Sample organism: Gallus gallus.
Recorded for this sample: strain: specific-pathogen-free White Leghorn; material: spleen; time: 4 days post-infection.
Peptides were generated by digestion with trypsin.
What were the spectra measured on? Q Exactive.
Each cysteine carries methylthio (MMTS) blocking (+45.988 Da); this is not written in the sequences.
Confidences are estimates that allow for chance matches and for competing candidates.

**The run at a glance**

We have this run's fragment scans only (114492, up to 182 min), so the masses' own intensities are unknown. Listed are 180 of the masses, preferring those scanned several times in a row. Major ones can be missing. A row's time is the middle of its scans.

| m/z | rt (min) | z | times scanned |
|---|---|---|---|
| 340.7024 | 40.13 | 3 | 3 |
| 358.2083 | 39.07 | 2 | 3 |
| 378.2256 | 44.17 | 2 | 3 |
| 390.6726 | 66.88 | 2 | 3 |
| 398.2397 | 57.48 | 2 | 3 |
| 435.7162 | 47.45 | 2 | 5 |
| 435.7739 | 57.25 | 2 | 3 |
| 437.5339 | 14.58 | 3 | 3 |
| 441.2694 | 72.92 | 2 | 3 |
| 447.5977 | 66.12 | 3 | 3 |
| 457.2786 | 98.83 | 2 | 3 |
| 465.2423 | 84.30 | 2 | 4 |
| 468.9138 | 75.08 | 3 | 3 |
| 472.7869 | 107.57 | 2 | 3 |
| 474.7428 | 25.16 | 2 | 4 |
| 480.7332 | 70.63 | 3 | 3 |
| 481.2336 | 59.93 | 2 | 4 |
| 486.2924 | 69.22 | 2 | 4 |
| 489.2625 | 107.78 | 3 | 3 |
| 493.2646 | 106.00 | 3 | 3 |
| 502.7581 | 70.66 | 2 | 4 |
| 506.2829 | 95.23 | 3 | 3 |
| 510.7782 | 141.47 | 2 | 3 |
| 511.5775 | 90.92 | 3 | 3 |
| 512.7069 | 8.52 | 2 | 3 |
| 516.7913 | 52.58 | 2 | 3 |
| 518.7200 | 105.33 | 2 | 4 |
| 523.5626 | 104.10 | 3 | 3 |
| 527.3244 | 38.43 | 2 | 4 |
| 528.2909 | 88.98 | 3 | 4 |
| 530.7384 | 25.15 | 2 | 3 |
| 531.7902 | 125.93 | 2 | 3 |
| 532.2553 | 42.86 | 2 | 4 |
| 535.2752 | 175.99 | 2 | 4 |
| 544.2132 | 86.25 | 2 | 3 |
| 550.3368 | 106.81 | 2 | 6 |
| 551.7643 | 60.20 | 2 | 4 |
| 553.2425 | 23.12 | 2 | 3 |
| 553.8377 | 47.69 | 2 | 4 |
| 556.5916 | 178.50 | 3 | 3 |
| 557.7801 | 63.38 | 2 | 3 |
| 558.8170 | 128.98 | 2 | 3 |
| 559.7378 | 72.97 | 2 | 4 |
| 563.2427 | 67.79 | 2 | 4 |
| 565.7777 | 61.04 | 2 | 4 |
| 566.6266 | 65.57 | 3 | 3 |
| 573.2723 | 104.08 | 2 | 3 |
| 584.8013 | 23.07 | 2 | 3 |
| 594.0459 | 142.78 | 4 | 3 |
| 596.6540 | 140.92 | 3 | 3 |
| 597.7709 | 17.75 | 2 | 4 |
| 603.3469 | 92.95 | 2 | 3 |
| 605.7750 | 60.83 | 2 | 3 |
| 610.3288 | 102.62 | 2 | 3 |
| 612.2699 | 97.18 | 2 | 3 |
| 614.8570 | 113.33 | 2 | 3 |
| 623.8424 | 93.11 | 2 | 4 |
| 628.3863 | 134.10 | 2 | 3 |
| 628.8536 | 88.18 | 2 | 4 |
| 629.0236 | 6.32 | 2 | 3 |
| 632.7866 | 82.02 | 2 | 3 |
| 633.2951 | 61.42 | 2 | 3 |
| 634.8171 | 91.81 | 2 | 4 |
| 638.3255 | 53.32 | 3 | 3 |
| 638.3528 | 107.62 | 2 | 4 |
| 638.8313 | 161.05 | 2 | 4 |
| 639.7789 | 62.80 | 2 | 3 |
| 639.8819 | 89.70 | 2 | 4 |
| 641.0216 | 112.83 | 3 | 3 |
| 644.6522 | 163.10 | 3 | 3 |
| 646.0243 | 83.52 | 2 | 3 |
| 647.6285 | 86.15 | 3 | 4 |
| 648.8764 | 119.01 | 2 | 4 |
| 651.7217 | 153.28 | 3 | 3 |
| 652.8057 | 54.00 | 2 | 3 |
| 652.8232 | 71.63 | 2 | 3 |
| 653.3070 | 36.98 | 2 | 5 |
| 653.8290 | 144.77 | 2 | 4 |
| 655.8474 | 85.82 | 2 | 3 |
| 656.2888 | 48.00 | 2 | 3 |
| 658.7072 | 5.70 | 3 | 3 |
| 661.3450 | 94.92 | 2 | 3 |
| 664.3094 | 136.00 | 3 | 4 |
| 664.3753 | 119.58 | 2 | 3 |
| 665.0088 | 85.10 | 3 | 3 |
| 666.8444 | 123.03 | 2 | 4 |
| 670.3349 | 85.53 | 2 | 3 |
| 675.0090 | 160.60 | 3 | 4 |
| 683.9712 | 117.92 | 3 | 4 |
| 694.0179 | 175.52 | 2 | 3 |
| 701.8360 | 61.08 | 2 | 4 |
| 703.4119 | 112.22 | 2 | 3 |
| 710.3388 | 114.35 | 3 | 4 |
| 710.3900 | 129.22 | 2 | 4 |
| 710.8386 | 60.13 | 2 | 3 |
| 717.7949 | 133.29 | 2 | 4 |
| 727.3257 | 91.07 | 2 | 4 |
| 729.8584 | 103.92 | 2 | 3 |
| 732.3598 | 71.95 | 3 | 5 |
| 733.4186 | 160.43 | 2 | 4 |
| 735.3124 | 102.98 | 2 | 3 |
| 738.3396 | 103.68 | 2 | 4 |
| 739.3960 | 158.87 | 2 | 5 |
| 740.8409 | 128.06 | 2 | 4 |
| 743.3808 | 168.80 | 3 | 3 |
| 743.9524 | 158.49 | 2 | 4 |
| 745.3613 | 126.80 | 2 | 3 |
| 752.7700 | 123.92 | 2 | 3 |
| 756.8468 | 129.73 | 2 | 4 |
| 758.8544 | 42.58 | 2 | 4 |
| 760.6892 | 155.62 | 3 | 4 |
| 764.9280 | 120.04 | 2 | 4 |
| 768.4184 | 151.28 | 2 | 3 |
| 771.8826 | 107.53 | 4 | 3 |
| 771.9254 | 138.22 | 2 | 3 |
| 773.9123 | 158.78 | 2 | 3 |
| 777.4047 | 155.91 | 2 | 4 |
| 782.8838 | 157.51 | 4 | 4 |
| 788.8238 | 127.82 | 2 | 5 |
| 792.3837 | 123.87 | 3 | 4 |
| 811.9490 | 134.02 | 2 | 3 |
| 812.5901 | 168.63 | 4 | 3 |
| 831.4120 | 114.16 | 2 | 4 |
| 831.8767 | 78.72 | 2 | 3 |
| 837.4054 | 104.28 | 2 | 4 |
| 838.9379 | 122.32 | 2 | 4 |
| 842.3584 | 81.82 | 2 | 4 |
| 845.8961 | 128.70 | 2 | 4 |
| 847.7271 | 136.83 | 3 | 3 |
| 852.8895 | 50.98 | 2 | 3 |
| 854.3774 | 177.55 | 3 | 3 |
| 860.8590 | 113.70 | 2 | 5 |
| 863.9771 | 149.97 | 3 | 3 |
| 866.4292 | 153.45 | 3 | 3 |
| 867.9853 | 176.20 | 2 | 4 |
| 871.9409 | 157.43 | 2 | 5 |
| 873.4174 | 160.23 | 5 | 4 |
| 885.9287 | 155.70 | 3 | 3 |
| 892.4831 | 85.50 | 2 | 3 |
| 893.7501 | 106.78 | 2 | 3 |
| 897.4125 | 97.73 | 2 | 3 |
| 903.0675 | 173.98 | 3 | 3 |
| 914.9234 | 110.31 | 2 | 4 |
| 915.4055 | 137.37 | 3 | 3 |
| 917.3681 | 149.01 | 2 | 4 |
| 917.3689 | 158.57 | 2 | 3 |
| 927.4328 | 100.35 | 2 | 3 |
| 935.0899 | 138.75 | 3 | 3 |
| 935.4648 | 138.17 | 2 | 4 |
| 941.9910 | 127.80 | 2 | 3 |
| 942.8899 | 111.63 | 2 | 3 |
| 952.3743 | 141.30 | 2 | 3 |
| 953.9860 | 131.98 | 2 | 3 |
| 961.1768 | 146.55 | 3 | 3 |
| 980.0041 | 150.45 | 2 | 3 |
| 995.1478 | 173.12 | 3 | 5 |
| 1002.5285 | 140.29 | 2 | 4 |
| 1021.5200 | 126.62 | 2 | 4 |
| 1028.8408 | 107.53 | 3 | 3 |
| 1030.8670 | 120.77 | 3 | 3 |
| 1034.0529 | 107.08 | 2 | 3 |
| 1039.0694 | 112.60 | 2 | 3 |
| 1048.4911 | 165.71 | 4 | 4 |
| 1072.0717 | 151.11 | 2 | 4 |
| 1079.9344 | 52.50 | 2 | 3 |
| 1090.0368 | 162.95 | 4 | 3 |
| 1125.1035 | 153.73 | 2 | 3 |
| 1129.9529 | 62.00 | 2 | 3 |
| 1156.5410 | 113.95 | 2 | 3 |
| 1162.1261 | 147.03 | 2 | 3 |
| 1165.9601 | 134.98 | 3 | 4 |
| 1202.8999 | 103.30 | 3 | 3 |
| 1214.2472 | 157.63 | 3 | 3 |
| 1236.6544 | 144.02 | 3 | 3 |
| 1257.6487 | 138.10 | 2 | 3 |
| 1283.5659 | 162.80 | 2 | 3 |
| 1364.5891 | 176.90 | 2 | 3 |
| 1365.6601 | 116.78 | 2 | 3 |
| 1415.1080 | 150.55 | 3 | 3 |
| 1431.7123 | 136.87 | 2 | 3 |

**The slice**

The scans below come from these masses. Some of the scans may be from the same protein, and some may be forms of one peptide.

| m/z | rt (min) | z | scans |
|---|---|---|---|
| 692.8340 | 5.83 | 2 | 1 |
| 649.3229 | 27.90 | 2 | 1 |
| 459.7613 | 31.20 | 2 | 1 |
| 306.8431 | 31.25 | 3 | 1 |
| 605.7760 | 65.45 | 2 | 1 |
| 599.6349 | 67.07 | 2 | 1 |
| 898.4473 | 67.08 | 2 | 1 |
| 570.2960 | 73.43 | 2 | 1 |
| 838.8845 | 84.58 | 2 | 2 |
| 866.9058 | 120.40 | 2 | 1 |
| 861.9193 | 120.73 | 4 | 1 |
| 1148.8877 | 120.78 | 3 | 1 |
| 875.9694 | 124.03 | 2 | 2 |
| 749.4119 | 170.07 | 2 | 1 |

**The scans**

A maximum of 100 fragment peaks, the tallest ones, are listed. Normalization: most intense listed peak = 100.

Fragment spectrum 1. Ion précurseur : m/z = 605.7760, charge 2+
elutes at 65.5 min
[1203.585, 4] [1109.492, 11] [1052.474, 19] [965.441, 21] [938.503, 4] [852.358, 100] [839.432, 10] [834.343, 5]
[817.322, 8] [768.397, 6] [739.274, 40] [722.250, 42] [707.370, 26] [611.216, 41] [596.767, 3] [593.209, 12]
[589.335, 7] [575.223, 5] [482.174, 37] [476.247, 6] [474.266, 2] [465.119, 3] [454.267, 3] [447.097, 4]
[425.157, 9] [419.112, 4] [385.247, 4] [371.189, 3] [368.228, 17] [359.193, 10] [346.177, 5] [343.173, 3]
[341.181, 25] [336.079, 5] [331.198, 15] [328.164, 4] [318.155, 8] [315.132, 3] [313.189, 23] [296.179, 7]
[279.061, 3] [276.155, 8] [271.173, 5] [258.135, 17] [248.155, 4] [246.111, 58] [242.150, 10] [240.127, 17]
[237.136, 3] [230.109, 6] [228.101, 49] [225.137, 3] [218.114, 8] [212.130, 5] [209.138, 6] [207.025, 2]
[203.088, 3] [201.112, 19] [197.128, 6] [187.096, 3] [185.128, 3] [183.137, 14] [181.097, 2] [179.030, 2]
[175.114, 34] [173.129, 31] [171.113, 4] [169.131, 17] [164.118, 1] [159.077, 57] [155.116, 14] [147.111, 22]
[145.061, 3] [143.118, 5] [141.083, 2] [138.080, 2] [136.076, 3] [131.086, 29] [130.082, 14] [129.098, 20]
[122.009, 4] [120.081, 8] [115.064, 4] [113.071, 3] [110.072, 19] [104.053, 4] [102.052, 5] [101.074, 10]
Ions assigned: 852.358 is y7, 246.111 is b3, 159.077 is b2, 228.101 is b3-H2O, 722.250 is y6-NH3, 611.216 is y5, 739.274 is y6, 482.174 is y4, 341.181 is b4-H2O, 147.111 is y1, 965.441 is y8, 1052.474 is y9, 331.198 is a4, 593.209 is y5-H2O, 1109.492 is y10, 242.150 is LQ internal, 359.193 is b4, 425.157 is y3, 276.155 is y2, 218.114 is a3, 768.397 is b8-H2O, 834.343 is y7-H2O, 315.132 is QEG internal, 454.267 is b5-H2O, 596.767 is p-H2O++, 145.061 is GS internal, 179.030 is GC-CO internal, 207.025 is GC internal
Sequences that fit:
1. TGSILQEGCEK | high
Protein: Succinate dehydrogenase [ubiquinone] flavoprotein subunit, mitochondrial (SDHA, Q9YHT1)

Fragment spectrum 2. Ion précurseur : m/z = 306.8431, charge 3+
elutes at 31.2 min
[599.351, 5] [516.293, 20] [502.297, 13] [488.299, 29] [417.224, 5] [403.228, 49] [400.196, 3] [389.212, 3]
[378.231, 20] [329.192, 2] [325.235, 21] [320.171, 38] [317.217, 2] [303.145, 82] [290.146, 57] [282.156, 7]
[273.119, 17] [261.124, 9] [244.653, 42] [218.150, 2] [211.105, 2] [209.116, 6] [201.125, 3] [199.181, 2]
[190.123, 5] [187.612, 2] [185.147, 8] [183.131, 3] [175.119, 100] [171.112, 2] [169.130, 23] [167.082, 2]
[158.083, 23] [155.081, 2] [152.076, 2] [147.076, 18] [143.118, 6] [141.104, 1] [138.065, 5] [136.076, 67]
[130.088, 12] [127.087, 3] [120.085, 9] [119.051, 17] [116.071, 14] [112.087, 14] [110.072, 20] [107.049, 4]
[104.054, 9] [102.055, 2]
Ions assigned: 175.119 is y1, 303.145 is b2-NH3, 136.076 is Imm-Y, 290.146 is y2, 403.228 is y3, 320.171 is b2, 488.299 is a4, 516.293 is b4, 378.231 is y6++, 273.119 is y2-NH3, 112.087 is Imm-R-NH3, 502.297 is y4, 209.116 is b3++, 417.224 is b3, 599.351 is y5, 400.196 is b3-NH3, 152.076 is b2-NH3++
Sequences that fit:
1. YRPVIDR | high
Protein: Succinate dehydrogenase [ubiquinone] flavoprotein subunit, mitochondrial (SDHA, Q9YHT1)

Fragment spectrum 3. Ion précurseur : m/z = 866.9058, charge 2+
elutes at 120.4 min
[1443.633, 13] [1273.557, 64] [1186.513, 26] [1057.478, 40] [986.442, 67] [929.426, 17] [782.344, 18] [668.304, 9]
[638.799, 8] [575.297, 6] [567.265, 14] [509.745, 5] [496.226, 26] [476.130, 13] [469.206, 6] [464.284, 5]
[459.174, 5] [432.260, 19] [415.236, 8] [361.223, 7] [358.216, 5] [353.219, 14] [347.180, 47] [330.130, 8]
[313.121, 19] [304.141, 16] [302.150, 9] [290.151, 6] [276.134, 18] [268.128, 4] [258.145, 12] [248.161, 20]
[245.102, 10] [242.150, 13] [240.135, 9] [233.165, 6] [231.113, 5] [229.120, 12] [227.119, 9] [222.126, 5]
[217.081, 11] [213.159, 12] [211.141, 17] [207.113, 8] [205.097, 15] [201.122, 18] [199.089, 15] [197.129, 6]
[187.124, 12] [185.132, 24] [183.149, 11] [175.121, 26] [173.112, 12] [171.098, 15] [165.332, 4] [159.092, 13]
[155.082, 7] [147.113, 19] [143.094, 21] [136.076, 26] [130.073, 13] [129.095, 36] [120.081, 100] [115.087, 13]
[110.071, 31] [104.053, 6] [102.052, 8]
Ions assigned: 120.081 is Imm-F, 986.442 is y9, 1273.557 is y12, 1057.478 is y10, 496.226 is y4, 1186.513 is y11, 248.161 is y2, 147.113 is y1, 276.134 is AFG internal, 201.122 is LS internal, 782.344 is y7, 929.426 is y8, 205.097 is FG internal, 567.265 is y5, 1443.633 is y14, 115.087 is a2, 258.145 is GLS internal, 217.081 is SE internal, 240.135 is GLS-H2O internal, 668.304 is y6, 290.151 is b3
Sequences that fit:
1. AAFGLSEAGFNTACVTK | high
Protein: Succinate dehydrogenase [ubiquinone] flavoprotein subunit, mitochondrial (SDHA, Q9YHT1)

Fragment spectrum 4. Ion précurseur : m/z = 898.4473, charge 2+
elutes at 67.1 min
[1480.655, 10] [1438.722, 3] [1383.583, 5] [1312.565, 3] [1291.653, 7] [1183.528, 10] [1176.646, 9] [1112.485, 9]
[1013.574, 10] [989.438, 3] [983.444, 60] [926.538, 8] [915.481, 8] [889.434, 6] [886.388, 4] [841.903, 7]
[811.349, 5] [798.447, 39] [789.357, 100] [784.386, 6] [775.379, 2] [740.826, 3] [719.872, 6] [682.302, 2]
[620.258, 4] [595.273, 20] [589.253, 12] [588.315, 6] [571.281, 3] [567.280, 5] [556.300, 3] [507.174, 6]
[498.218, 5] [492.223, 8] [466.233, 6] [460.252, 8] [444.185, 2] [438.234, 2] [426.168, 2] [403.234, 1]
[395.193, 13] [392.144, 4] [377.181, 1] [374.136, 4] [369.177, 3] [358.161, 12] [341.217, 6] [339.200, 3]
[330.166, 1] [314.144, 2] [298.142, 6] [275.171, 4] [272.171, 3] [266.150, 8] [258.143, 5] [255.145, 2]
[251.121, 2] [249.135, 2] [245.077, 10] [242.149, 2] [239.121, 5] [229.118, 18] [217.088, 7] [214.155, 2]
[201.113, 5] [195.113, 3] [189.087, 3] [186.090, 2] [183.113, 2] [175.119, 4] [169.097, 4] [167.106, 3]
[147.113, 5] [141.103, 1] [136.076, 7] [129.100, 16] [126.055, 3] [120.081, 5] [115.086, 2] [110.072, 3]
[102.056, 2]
Ions assigned: 798.447 is y7, 229.118 is b2, 358.161 is b3, 1013.574 is y9, 1176.646 is y10, 460.252 is y4, 926.538 is y8, 1291.653 is y11, 841.903 is y14++, 136.076 is Imm-Y, 507.174 is DEFD internal, 588.315 is y5, 719.872 is y12++, 889.434 is p-H2O++, 784.386 is y13++, 147.113 is y1, 120.081 is Imm-F, 258.143 is y2-NH3, 392.144 is DEF internal, 374.136 is DEF-H2O internal, 275.171 is y2, 620.258 is b5, 339.200 is PLQ internal, 571.281 is y5-NH3, 1438.722 is y12, 775.379 is y13-H2O++, 102.056 is Imm-E, 314.144 is QGQ internal, 426.168 is FDY internal, 330.166 is a3, 403.234 is y3
Sequences that fit:
1. IDEFDYSKPLQGQQK | high
Protein: a variant or close relative of Succinate dehydrogenase [ubiquinone] flavoprotein subunit, mitochondrial (SDHA, Q9YHT1)

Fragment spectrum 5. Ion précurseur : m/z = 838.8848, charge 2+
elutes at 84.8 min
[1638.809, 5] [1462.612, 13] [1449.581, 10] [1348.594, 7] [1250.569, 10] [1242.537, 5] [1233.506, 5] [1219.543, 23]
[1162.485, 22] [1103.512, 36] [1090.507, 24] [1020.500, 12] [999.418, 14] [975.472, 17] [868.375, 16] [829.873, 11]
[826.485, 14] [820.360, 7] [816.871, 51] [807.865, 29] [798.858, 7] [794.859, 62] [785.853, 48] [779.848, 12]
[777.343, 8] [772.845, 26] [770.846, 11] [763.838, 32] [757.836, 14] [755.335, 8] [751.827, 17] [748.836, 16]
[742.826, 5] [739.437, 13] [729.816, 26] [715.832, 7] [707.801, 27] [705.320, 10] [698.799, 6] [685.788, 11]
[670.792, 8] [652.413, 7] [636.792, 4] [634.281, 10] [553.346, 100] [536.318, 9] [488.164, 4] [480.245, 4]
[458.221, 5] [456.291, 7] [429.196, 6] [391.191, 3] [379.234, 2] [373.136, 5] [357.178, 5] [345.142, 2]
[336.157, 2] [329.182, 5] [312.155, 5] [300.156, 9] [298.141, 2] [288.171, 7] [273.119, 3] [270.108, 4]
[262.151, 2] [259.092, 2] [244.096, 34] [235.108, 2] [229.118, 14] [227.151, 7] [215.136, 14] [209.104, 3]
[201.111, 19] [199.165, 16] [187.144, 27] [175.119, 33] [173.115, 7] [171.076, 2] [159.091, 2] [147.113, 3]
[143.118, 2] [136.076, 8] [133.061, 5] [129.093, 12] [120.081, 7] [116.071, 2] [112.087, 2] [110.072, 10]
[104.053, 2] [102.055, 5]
Ions assigned: 553.346 is y5, 175.119 is y1, 187.144 is a2, 1090.507 is y10, 1219.543 is y11, 975.472 is y9, 215.136 is b2, 826.485 is y8, 739.437 is y7, 1462.612 is y13, 779.848 is y14-NH3++, 829.873 is p-H2O++, 536.318 is y5-NH3, 652.413 is y6, 456.291 is y4, 1348.594 is y12, 329.182 is b3, 373.136 is NEE internal, 357.178 is LNE internal, 458.221 is b4, 102.055 is Imm-E, 312.155 is b3-NH3, 488.164 is NEED internal, 379.234 is PPAI internal, 112.087 is Imm-R-NH3
Sequences that fit:
1. TLNEEDCSSVPPAIR | high
Protein: Succinate dehydrogenase [ubiquinone] flavoprotein subunit, mitochondrial (SDHA, Q9YHT1)

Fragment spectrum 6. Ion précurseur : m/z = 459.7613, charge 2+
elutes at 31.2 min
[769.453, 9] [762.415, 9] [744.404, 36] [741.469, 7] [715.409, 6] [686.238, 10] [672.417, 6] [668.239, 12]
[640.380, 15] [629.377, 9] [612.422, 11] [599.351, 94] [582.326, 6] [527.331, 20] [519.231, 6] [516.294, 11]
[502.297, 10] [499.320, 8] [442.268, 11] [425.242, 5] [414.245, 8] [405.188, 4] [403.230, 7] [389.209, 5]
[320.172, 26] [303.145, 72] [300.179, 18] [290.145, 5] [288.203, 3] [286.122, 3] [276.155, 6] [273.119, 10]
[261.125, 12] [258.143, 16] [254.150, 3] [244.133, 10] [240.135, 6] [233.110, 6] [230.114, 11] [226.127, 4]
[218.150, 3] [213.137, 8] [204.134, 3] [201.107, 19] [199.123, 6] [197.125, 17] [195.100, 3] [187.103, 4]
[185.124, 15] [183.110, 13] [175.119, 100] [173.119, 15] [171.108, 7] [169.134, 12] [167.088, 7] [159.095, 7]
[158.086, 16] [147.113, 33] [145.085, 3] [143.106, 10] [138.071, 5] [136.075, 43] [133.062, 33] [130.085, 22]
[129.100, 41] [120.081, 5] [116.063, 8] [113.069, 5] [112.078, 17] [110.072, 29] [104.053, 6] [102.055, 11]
Same neutral mass as scan 2, at another charge and at about the same time. The peaks in common include scan 2's b2, b4, y1, y2, y3, y4 and y5.
Ions assigned: 175.119 is y1, 599.351 is y5, 303.145 is b2-NH3, 136.075 is Imm-Y, 744.404 is b6, 320.172 is b2, 300.179 is y5++, 516.294 is b4, 502.297 is y4, 273.119 is y2-NH3, 629.377 is b5, 403.230 is y3, 582.326 is y5-NH3, 290.145 is y2, 425.242 is PVID internal
Sequences that fit:
1. YRPVIDR | high
Protein: Succinate dehydrogenase [ubiquinone] flavoprotein subunit, mitochondrial (SDHA, Q9YHT1)

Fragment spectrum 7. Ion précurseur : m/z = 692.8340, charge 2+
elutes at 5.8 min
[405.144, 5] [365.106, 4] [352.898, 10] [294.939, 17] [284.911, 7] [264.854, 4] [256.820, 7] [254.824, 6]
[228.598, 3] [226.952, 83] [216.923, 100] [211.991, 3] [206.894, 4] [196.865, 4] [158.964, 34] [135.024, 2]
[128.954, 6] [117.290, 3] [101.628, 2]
Ions assigned: none
Sequences that fit: not identified

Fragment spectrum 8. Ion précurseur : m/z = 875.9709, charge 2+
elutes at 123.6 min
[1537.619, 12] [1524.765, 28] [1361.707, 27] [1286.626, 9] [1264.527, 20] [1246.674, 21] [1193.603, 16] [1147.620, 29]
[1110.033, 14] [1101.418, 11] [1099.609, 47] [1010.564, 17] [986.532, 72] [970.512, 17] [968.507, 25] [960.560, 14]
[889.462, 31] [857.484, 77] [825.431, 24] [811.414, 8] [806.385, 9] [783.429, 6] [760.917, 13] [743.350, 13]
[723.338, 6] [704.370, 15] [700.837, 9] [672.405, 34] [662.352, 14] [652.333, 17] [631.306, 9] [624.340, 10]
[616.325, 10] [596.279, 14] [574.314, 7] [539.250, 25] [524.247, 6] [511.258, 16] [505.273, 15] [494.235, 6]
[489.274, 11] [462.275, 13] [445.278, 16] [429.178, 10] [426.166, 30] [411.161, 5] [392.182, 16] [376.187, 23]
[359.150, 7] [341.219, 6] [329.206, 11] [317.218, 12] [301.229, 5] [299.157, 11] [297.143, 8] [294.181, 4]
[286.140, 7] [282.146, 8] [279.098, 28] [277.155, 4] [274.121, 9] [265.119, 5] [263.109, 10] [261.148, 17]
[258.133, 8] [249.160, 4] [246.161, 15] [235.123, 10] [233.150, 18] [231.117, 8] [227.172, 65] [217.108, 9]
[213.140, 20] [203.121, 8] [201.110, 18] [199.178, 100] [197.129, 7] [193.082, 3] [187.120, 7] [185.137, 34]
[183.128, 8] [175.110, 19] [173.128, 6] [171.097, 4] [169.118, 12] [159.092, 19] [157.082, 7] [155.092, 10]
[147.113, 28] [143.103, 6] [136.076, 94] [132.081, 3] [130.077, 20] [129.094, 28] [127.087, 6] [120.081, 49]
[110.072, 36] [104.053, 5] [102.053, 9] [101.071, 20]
Ions assigned: none
Sequences that fit: no reliable match

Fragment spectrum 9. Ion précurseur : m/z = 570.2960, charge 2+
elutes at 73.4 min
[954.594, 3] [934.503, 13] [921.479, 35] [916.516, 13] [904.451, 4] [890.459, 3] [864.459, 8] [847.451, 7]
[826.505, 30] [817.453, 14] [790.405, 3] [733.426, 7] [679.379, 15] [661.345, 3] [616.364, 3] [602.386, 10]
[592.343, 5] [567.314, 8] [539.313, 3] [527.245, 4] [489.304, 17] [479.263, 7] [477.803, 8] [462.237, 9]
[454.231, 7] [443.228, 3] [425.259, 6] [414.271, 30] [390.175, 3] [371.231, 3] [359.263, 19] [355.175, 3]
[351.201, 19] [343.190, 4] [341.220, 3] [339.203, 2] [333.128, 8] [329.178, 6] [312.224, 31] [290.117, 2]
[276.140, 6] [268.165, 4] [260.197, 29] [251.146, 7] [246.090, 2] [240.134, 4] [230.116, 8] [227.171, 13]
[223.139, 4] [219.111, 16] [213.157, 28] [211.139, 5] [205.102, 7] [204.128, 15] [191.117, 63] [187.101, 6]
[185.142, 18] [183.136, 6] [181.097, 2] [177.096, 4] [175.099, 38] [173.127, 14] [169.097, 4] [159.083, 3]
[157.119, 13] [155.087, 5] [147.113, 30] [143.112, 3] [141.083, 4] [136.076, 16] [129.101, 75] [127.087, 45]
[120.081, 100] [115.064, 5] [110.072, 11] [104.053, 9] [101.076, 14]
Ions assigned: 120.081 is Imm-F, 129.101 is y1-H2O, 191.117 is a2, 921.479 is y9, 147.113 is y1, 351.201 is y3, 219.111 is b2, 679.379 is y6, 462.237 is y4-NH3, 864.459 is y8, 479.263 is y4, 592.343 is y5, 904.451 is y9-NH3, 790.405 is y7-NH3, 390.175 is FGGQ internal
Sequences that fit:
1. AFGGQSLQFGK | high
Protein: Succinate dehydrogenase [ubiquinone] flavoprotein subunit, mitochondrial (SDHA, Q9YHT1)

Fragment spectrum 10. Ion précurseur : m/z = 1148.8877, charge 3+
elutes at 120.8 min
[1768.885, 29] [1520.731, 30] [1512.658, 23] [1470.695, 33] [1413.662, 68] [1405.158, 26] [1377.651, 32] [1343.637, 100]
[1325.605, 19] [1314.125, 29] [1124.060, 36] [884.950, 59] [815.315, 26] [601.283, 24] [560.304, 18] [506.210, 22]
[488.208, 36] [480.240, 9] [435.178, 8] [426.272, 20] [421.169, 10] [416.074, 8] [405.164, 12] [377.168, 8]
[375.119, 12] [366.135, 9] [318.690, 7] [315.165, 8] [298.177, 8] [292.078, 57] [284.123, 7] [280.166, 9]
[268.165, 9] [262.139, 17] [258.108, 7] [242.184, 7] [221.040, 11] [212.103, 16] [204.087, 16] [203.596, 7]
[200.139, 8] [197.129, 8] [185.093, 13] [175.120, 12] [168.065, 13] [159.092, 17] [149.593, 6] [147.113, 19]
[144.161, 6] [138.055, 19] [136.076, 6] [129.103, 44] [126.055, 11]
Ions assigned: 1343.637 is y13, 1413.662 is y27++, 884.950 is y17++, 292.078 is b3, 129.103 is y1-H2O, 488.208 is b5-H2O, 1520.731 is y29++, 1768.885 is y17, 1405.158 is y27-NH3++, 601.283 is b6-H2O, 506.210 is b5, 426.272 is PSIK internal, 147.113 is y1, 560.304 is y5, 262.139 is y2, 212.103 is PN internal, 185.093 is PS internal, 405.164 is b4, 221.040 is b2, 480.240 is PGEPV internal, 280.166 is PSI-H2O internal, 377.168 is a4, 197.129 is PV internal, 298.177 is PSI internal, 242.184 is IK internal, 258.108 is AGE internal, 284.123 is PGE internal
Sequences that fit:
1. ACALTIAETCKPGEPVPSIKPNAGEESVANLDK | fairly high
Protein: Succinate dehydrogenase [ubiquinone] flavoprotein subunit, mitochondrial (SDHA, Q9YHT1)

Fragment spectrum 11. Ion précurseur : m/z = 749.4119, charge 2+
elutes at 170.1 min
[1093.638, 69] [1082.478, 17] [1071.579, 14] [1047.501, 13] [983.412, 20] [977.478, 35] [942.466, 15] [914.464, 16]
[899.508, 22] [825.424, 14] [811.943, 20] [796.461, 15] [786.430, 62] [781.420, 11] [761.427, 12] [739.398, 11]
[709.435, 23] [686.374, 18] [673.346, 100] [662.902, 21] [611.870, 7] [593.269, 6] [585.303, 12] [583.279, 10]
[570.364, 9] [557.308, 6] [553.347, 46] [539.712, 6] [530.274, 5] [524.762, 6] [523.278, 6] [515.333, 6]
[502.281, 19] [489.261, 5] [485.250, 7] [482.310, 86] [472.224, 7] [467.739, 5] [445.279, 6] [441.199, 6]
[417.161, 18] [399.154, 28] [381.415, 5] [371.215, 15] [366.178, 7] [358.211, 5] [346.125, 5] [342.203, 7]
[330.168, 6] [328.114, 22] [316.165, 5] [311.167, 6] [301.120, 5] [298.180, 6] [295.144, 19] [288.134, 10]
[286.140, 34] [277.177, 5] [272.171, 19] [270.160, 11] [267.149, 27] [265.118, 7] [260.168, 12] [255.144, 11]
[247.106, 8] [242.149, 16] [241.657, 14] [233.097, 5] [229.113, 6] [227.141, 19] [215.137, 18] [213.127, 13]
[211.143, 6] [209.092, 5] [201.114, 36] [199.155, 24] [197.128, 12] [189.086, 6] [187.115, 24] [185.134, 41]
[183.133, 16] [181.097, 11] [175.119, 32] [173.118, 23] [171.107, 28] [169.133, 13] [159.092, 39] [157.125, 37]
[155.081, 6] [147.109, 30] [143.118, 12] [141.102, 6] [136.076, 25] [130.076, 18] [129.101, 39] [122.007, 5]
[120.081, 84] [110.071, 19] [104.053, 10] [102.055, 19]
Ions assigned: 286.140 is b3, 175.119 is y1, 272.171 is y2, 739.398 is b8, 255.144 is y2-NH3, 189.086 is b2
Sequences that fit:
1. TSPLPAATTSRAAPR picked at isotope +1 | low
Protein: Iron-sulfur cluster assembly enzyme ISCU (ISCU, A0A8V0ZNV0), if the peptide is right

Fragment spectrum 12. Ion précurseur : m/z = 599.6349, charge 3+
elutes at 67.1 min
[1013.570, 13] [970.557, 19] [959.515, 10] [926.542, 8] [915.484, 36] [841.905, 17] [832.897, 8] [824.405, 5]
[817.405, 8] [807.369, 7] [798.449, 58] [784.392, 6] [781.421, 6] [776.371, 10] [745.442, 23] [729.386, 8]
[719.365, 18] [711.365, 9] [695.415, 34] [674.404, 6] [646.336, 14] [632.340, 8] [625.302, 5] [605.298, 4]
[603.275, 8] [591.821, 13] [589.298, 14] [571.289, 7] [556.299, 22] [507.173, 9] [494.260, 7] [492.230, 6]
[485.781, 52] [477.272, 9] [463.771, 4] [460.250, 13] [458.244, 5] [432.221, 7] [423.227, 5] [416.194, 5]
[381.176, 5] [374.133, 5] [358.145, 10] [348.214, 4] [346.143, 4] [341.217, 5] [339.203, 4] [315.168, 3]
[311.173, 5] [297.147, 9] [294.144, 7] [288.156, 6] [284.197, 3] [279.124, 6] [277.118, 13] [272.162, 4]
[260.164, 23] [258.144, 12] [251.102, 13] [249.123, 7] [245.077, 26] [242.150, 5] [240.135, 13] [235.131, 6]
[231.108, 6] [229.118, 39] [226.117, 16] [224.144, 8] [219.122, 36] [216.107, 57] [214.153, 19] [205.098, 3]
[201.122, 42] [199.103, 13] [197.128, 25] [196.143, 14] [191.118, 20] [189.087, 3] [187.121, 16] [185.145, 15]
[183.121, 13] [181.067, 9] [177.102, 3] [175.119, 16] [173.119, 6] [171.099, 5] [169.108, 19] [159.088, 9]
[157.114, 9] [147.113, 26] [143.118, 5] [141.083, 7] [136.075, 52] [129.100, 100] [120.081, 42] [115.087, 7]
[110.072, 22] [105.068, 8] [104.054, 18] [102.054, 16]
Ions assigned: 798.449 is y7, 136.075 is Imm-Y, 201.122 is a2, 120.081 is Imm-F, 229.118 is b2, 147.113 is y1, 841.905 is y14++, 102.054 is Imm-E, 646.336 is y11++, 1013.570 is y9, 460.250 is y4, 258.144 is y2-NH3, 507.173 is DEFD internal, 711.365 is y12-NH3++, 926.542 is y8, 832.897 is y14-H2O++, 571.289 is y5-NH3, 781.421 is y7-NH3, 784.392 is y13++, 463.771 is y8++, 339.203 is PLQ internal
Sequences that fit:
1. IDEFDYSKPLQGQQK picked at isotope +1 | high
Protein: a variant or close relative of Succinate dehydrogenase [ubiquinone] flavoprotein subunit, mitochondrial (SDHA, Q9YHT1)

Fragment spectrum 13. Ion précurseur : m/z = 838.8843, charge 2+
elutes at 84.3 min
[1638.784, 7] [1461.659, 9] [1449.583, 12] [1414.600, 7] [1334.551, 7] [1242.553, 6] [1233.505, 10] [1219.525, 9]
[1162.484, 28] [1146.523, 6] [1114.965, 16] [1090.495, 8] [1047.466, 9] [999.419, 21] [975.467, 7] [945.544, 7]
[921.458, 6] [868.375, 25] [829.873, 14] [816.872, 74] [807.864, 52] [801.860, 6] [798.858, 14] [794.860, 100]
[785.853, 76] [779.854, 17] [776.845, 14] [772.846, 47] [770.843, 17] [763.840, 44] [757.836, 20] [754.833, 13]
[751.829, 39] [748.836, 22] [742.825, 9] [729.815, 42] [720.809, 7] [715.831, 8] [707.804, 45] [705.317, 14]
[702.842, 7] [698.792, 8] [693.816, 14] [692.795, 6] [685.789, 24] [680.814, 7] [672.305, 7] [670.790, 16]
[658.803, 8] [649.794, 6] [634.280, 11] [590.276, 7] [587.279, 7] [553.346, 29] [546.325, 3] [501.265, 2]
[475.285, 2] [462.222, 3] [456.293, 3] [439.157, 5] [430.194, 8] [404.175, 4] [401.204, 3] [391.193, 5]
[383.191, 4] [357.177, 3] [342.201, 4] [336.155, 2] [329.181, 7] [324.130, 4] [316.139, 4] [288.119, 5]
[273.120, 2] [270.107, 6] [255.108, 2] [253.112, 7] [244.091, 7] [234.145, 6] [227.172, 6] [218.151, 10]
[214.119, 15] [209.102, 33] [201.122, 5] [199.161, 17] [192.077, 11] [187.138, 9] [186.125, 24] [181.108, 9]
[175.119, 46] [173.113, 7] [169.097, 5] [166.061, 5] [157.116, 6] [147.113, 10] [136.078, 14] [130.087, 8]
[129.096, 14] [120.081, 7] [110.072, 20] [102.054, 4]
Ions assigned: 772.846 is y14-H2O++, 175.119 is y1, 1162.484 is y10, 868.375 is y8, 999.419 is y9, 705.317 is y7, 829.873 is p-NH3++, 136.078 is Imm-Y, 1449.583 is y13, 634.280 is y6, 1233.505 is y11, 1334.551 is y12, 227.172 is b2, 391.193 is y3, 342.201 is b3, 102.054 is Imm-E
Sequences that fit:
1. LLDTAYMYAGGESER picked at isotope +1 | fairly high
Protein: Aldo-keto reductase family 7 member A2 (AKR7A2, A0A8V0ZF25)
Likely also present: NVTDVVNTCHAAGISK/2 at m/z 837.90, with 147.113 is y1, 214.119 is b2, 234.145 is y2, 430.194 is b4, 475.285 is y5, 546.325 is y6, 1047.466 is y10

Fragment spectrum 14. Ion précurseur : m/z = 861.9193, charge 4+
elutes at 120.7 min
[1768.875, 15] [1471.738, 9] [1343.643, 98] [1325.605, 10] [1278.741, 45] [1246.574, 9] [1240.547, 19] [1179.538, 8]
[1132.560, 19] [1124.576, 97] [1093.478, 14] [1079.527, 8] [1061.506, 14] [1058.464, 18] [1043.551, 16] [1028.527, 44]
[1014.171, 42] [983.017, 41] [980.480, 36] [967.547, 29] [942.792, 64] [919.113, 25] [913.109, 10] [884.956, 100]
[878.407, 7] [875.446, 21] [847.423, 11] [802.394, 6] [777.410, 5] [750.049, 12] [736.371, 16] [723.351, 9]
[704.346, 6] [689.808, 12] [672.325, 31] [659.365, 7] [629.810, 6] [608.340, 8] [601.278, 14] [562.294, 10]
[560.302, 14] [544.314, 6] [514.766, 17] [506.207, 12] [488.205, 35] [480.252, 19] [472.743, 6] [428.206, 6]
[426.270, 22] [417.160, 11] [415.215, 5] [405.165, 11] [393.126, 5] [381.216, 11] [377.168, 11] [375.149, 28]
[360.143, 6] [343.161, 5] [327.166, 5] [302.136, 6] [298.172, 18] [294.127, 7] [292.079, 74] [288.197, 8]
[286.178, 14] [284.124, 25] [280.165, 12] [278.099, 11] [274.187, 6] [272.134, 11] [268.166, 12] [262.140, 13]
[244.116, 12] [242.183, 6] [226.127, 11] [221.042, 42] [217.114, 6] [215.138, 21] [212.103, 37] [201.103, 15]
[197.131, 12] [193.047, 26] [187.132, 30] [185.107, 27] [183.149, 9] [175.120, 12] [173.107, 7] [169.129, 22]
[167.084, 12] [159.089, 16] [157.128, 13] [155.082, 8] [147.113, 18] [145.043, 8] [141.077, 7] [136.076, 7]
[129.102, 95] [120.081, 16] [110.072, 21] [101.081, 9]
Same neutral mass as scan 10, at another charge and at about the same time. Recurring here: that scan's b3, b4, b5, y1, y2, y5, y13 and y17++.
Ions assigned: 884.956 is y17++, 1343.643 is y13, 1124.576 is y22++, 129.102 is y1-H2O, 292.079 is b3, 942.792 is y27+++, 221.042 is b2, 1014.171 is y29+++, 983.017 is y19++, 212.103 is PN internal, 980.480 is y28+++, 488.205 is b5-H2O, 672.325 is y13++, 375.149 is CKP internal, 193.047 is a2, 919.113 is y26+++, 284.124 is PGE internal, 426.270 is PSIK internal, 215.138 is LT internal, 875.446 is y8, 1132.560 is y11, 147.113 is y1, 736.371 is y14++, 601.278 is b6-H2O, 286.178 is ALT internal, 560.302 is y5, 1061.506 is y10, 262.140 is y2, 268.166 is ALT-H2O internal, 506.207 is b5, 750.049 is y22+++, 278.099 is CK internal, 405.165 is b4, 377.168 is a4, 381.216 is PVPS internal, 1246.574 is y12, 1471.738 is y14, 155.082 is PG internal, 659.365 is y6, 878.407 is b17-H2O++, 302.136 is AET internal, 343.161 is NLD internal, 415.215 is TIAE internal
Sequences that fit:
1. ACALTIAETCKPGEPVPSIKPNAGEESVANLDK | high
Protein: Succinate dehydrogenase [ubiquinone] flavoprotein subunit, mitochondrial (SDHA, Q9YHT1)

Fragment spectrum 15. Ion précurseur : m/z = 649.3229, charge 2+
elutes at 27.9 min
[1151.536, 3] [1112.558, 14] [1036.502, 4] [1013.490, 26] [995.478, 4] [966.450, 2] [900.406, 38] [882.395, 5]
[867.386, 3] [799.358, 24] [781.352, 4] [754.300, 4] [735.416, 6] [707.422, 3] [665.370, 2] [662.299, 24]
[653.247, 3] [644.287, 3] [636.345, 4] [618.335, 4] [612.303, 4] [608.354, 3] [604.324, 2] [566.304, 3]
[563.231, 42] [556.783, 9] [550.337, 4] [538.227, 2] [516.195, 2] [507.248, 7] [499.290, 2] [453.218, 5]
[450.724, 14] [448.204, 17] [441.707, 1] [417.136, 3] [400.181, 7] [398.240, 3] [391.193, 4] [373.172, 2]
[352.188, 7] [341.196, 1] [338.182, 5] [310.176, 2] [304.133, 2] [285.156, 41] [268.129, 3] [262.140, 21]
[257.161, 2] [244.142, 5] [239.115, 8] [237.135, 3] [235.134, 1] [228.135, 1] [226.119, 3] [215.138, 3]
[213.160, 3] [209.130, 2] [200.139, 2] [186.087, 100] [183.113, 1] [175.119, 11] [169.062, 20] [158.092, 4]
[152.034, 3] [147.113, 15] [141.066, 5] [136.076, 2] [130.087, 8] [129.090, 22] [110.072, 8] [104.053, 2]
Ions assigned: 186.087 is b2, 563.231 is y5, 285.156 is b3, 900.406 is y8, 1013.490 is y9, 662.299 is y6, 799.358 is y7, 262.140 is y2, 169.062 is b2-NH3, 448.204 is y4, 147.113 is y1, 1112.558 is y10, 556.783 is y10++, 130.087 is y1-NH3, 110.072 is Imm-H, 239.115 is TH internal, 507.248 is y9++, 400.181 is y7++, 735.416 is b7, 338.182 is THV internal, 882.395 is y8-H2O, 618.335 is b6-H2O, 636.345 is b6, 158.092 is a2, 612.303 is y11-NH3++, 1036.502 is b10, 995.478 is y9-H2O, 781.352 is y7-H2O, 608.354 is a6, 215.138 is IT internal, 268.129 is b3-NH3, 644.287 is y6-H2O, 398.240 is b4, 1151.536 is b11, 213.160 is VI internal, 237.135 is HV internal, 707.422 is a7, 257.161 is a3, 373.172 is y3-H2O, 499.290 is b5, 200.139 is QV-CO internal, 228.135 is QV internal
Sequences that fit:
1. GQVITHVN[Deamidated]GEDK | high
Protein: Succinate dehydrogenase [ubiquinone] flavoprotein subunit, mitochondrial (SDHA, Q9YHT1)

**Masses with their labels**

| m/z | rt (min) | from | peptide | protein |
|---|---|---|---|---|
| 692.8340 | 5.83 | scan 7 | unknown | - |
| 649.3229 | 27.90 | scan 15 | GQVITHVN[Deamidated]GEDK | SDHA |
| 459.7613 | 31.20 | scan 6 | YRPVIDR | SDHA |
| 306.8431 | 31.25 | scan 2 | YRPVIDR | SDHA |
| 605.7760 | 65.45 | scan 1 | TGSILQEGCEK | SDHA |
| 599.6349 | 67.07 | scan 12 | IDEFDYSKPLQGQQK picked at isotope +1 | a variant or close relative of SDHA |
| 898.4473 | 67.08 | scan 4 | IDEFDYSKPLQGQQK | a variant or close relative of SDHA |
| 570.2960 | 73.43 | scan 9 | AFGGQSLQFGK | SDHA |
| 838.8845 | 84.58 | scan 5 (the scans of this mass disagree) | TLNEEDCSSVPPAIR | SDHA |
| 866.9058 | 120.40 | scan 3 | AAFGLSEAGFNTACVTK | SDHA |
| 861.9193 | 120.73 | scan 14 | ACALTIAETCKPGEPVPSIKPNAGEESVANLDK | SDHA |
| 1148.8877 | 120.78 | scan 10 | ACALTIAETCKPGEPVPSIKPNAGEESVANLDK | SDHA |
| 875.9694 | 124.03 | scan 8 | unknown | - |
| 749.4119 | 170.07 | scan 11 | TSPLPAATTSRAAPR picked at isotope +1 (only a guess) | ISCU, if the peptide is right |

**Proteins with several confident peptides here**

- Scans 1, 2, 3, 4, 5, 6, 9, 10, 12, 14 and 15: 8 peptides of Succinate dehydrogenase [ubiquinone] flavoprotein subunit, mitochondrial (SDHA, Q9YHT1) or of its close relatives.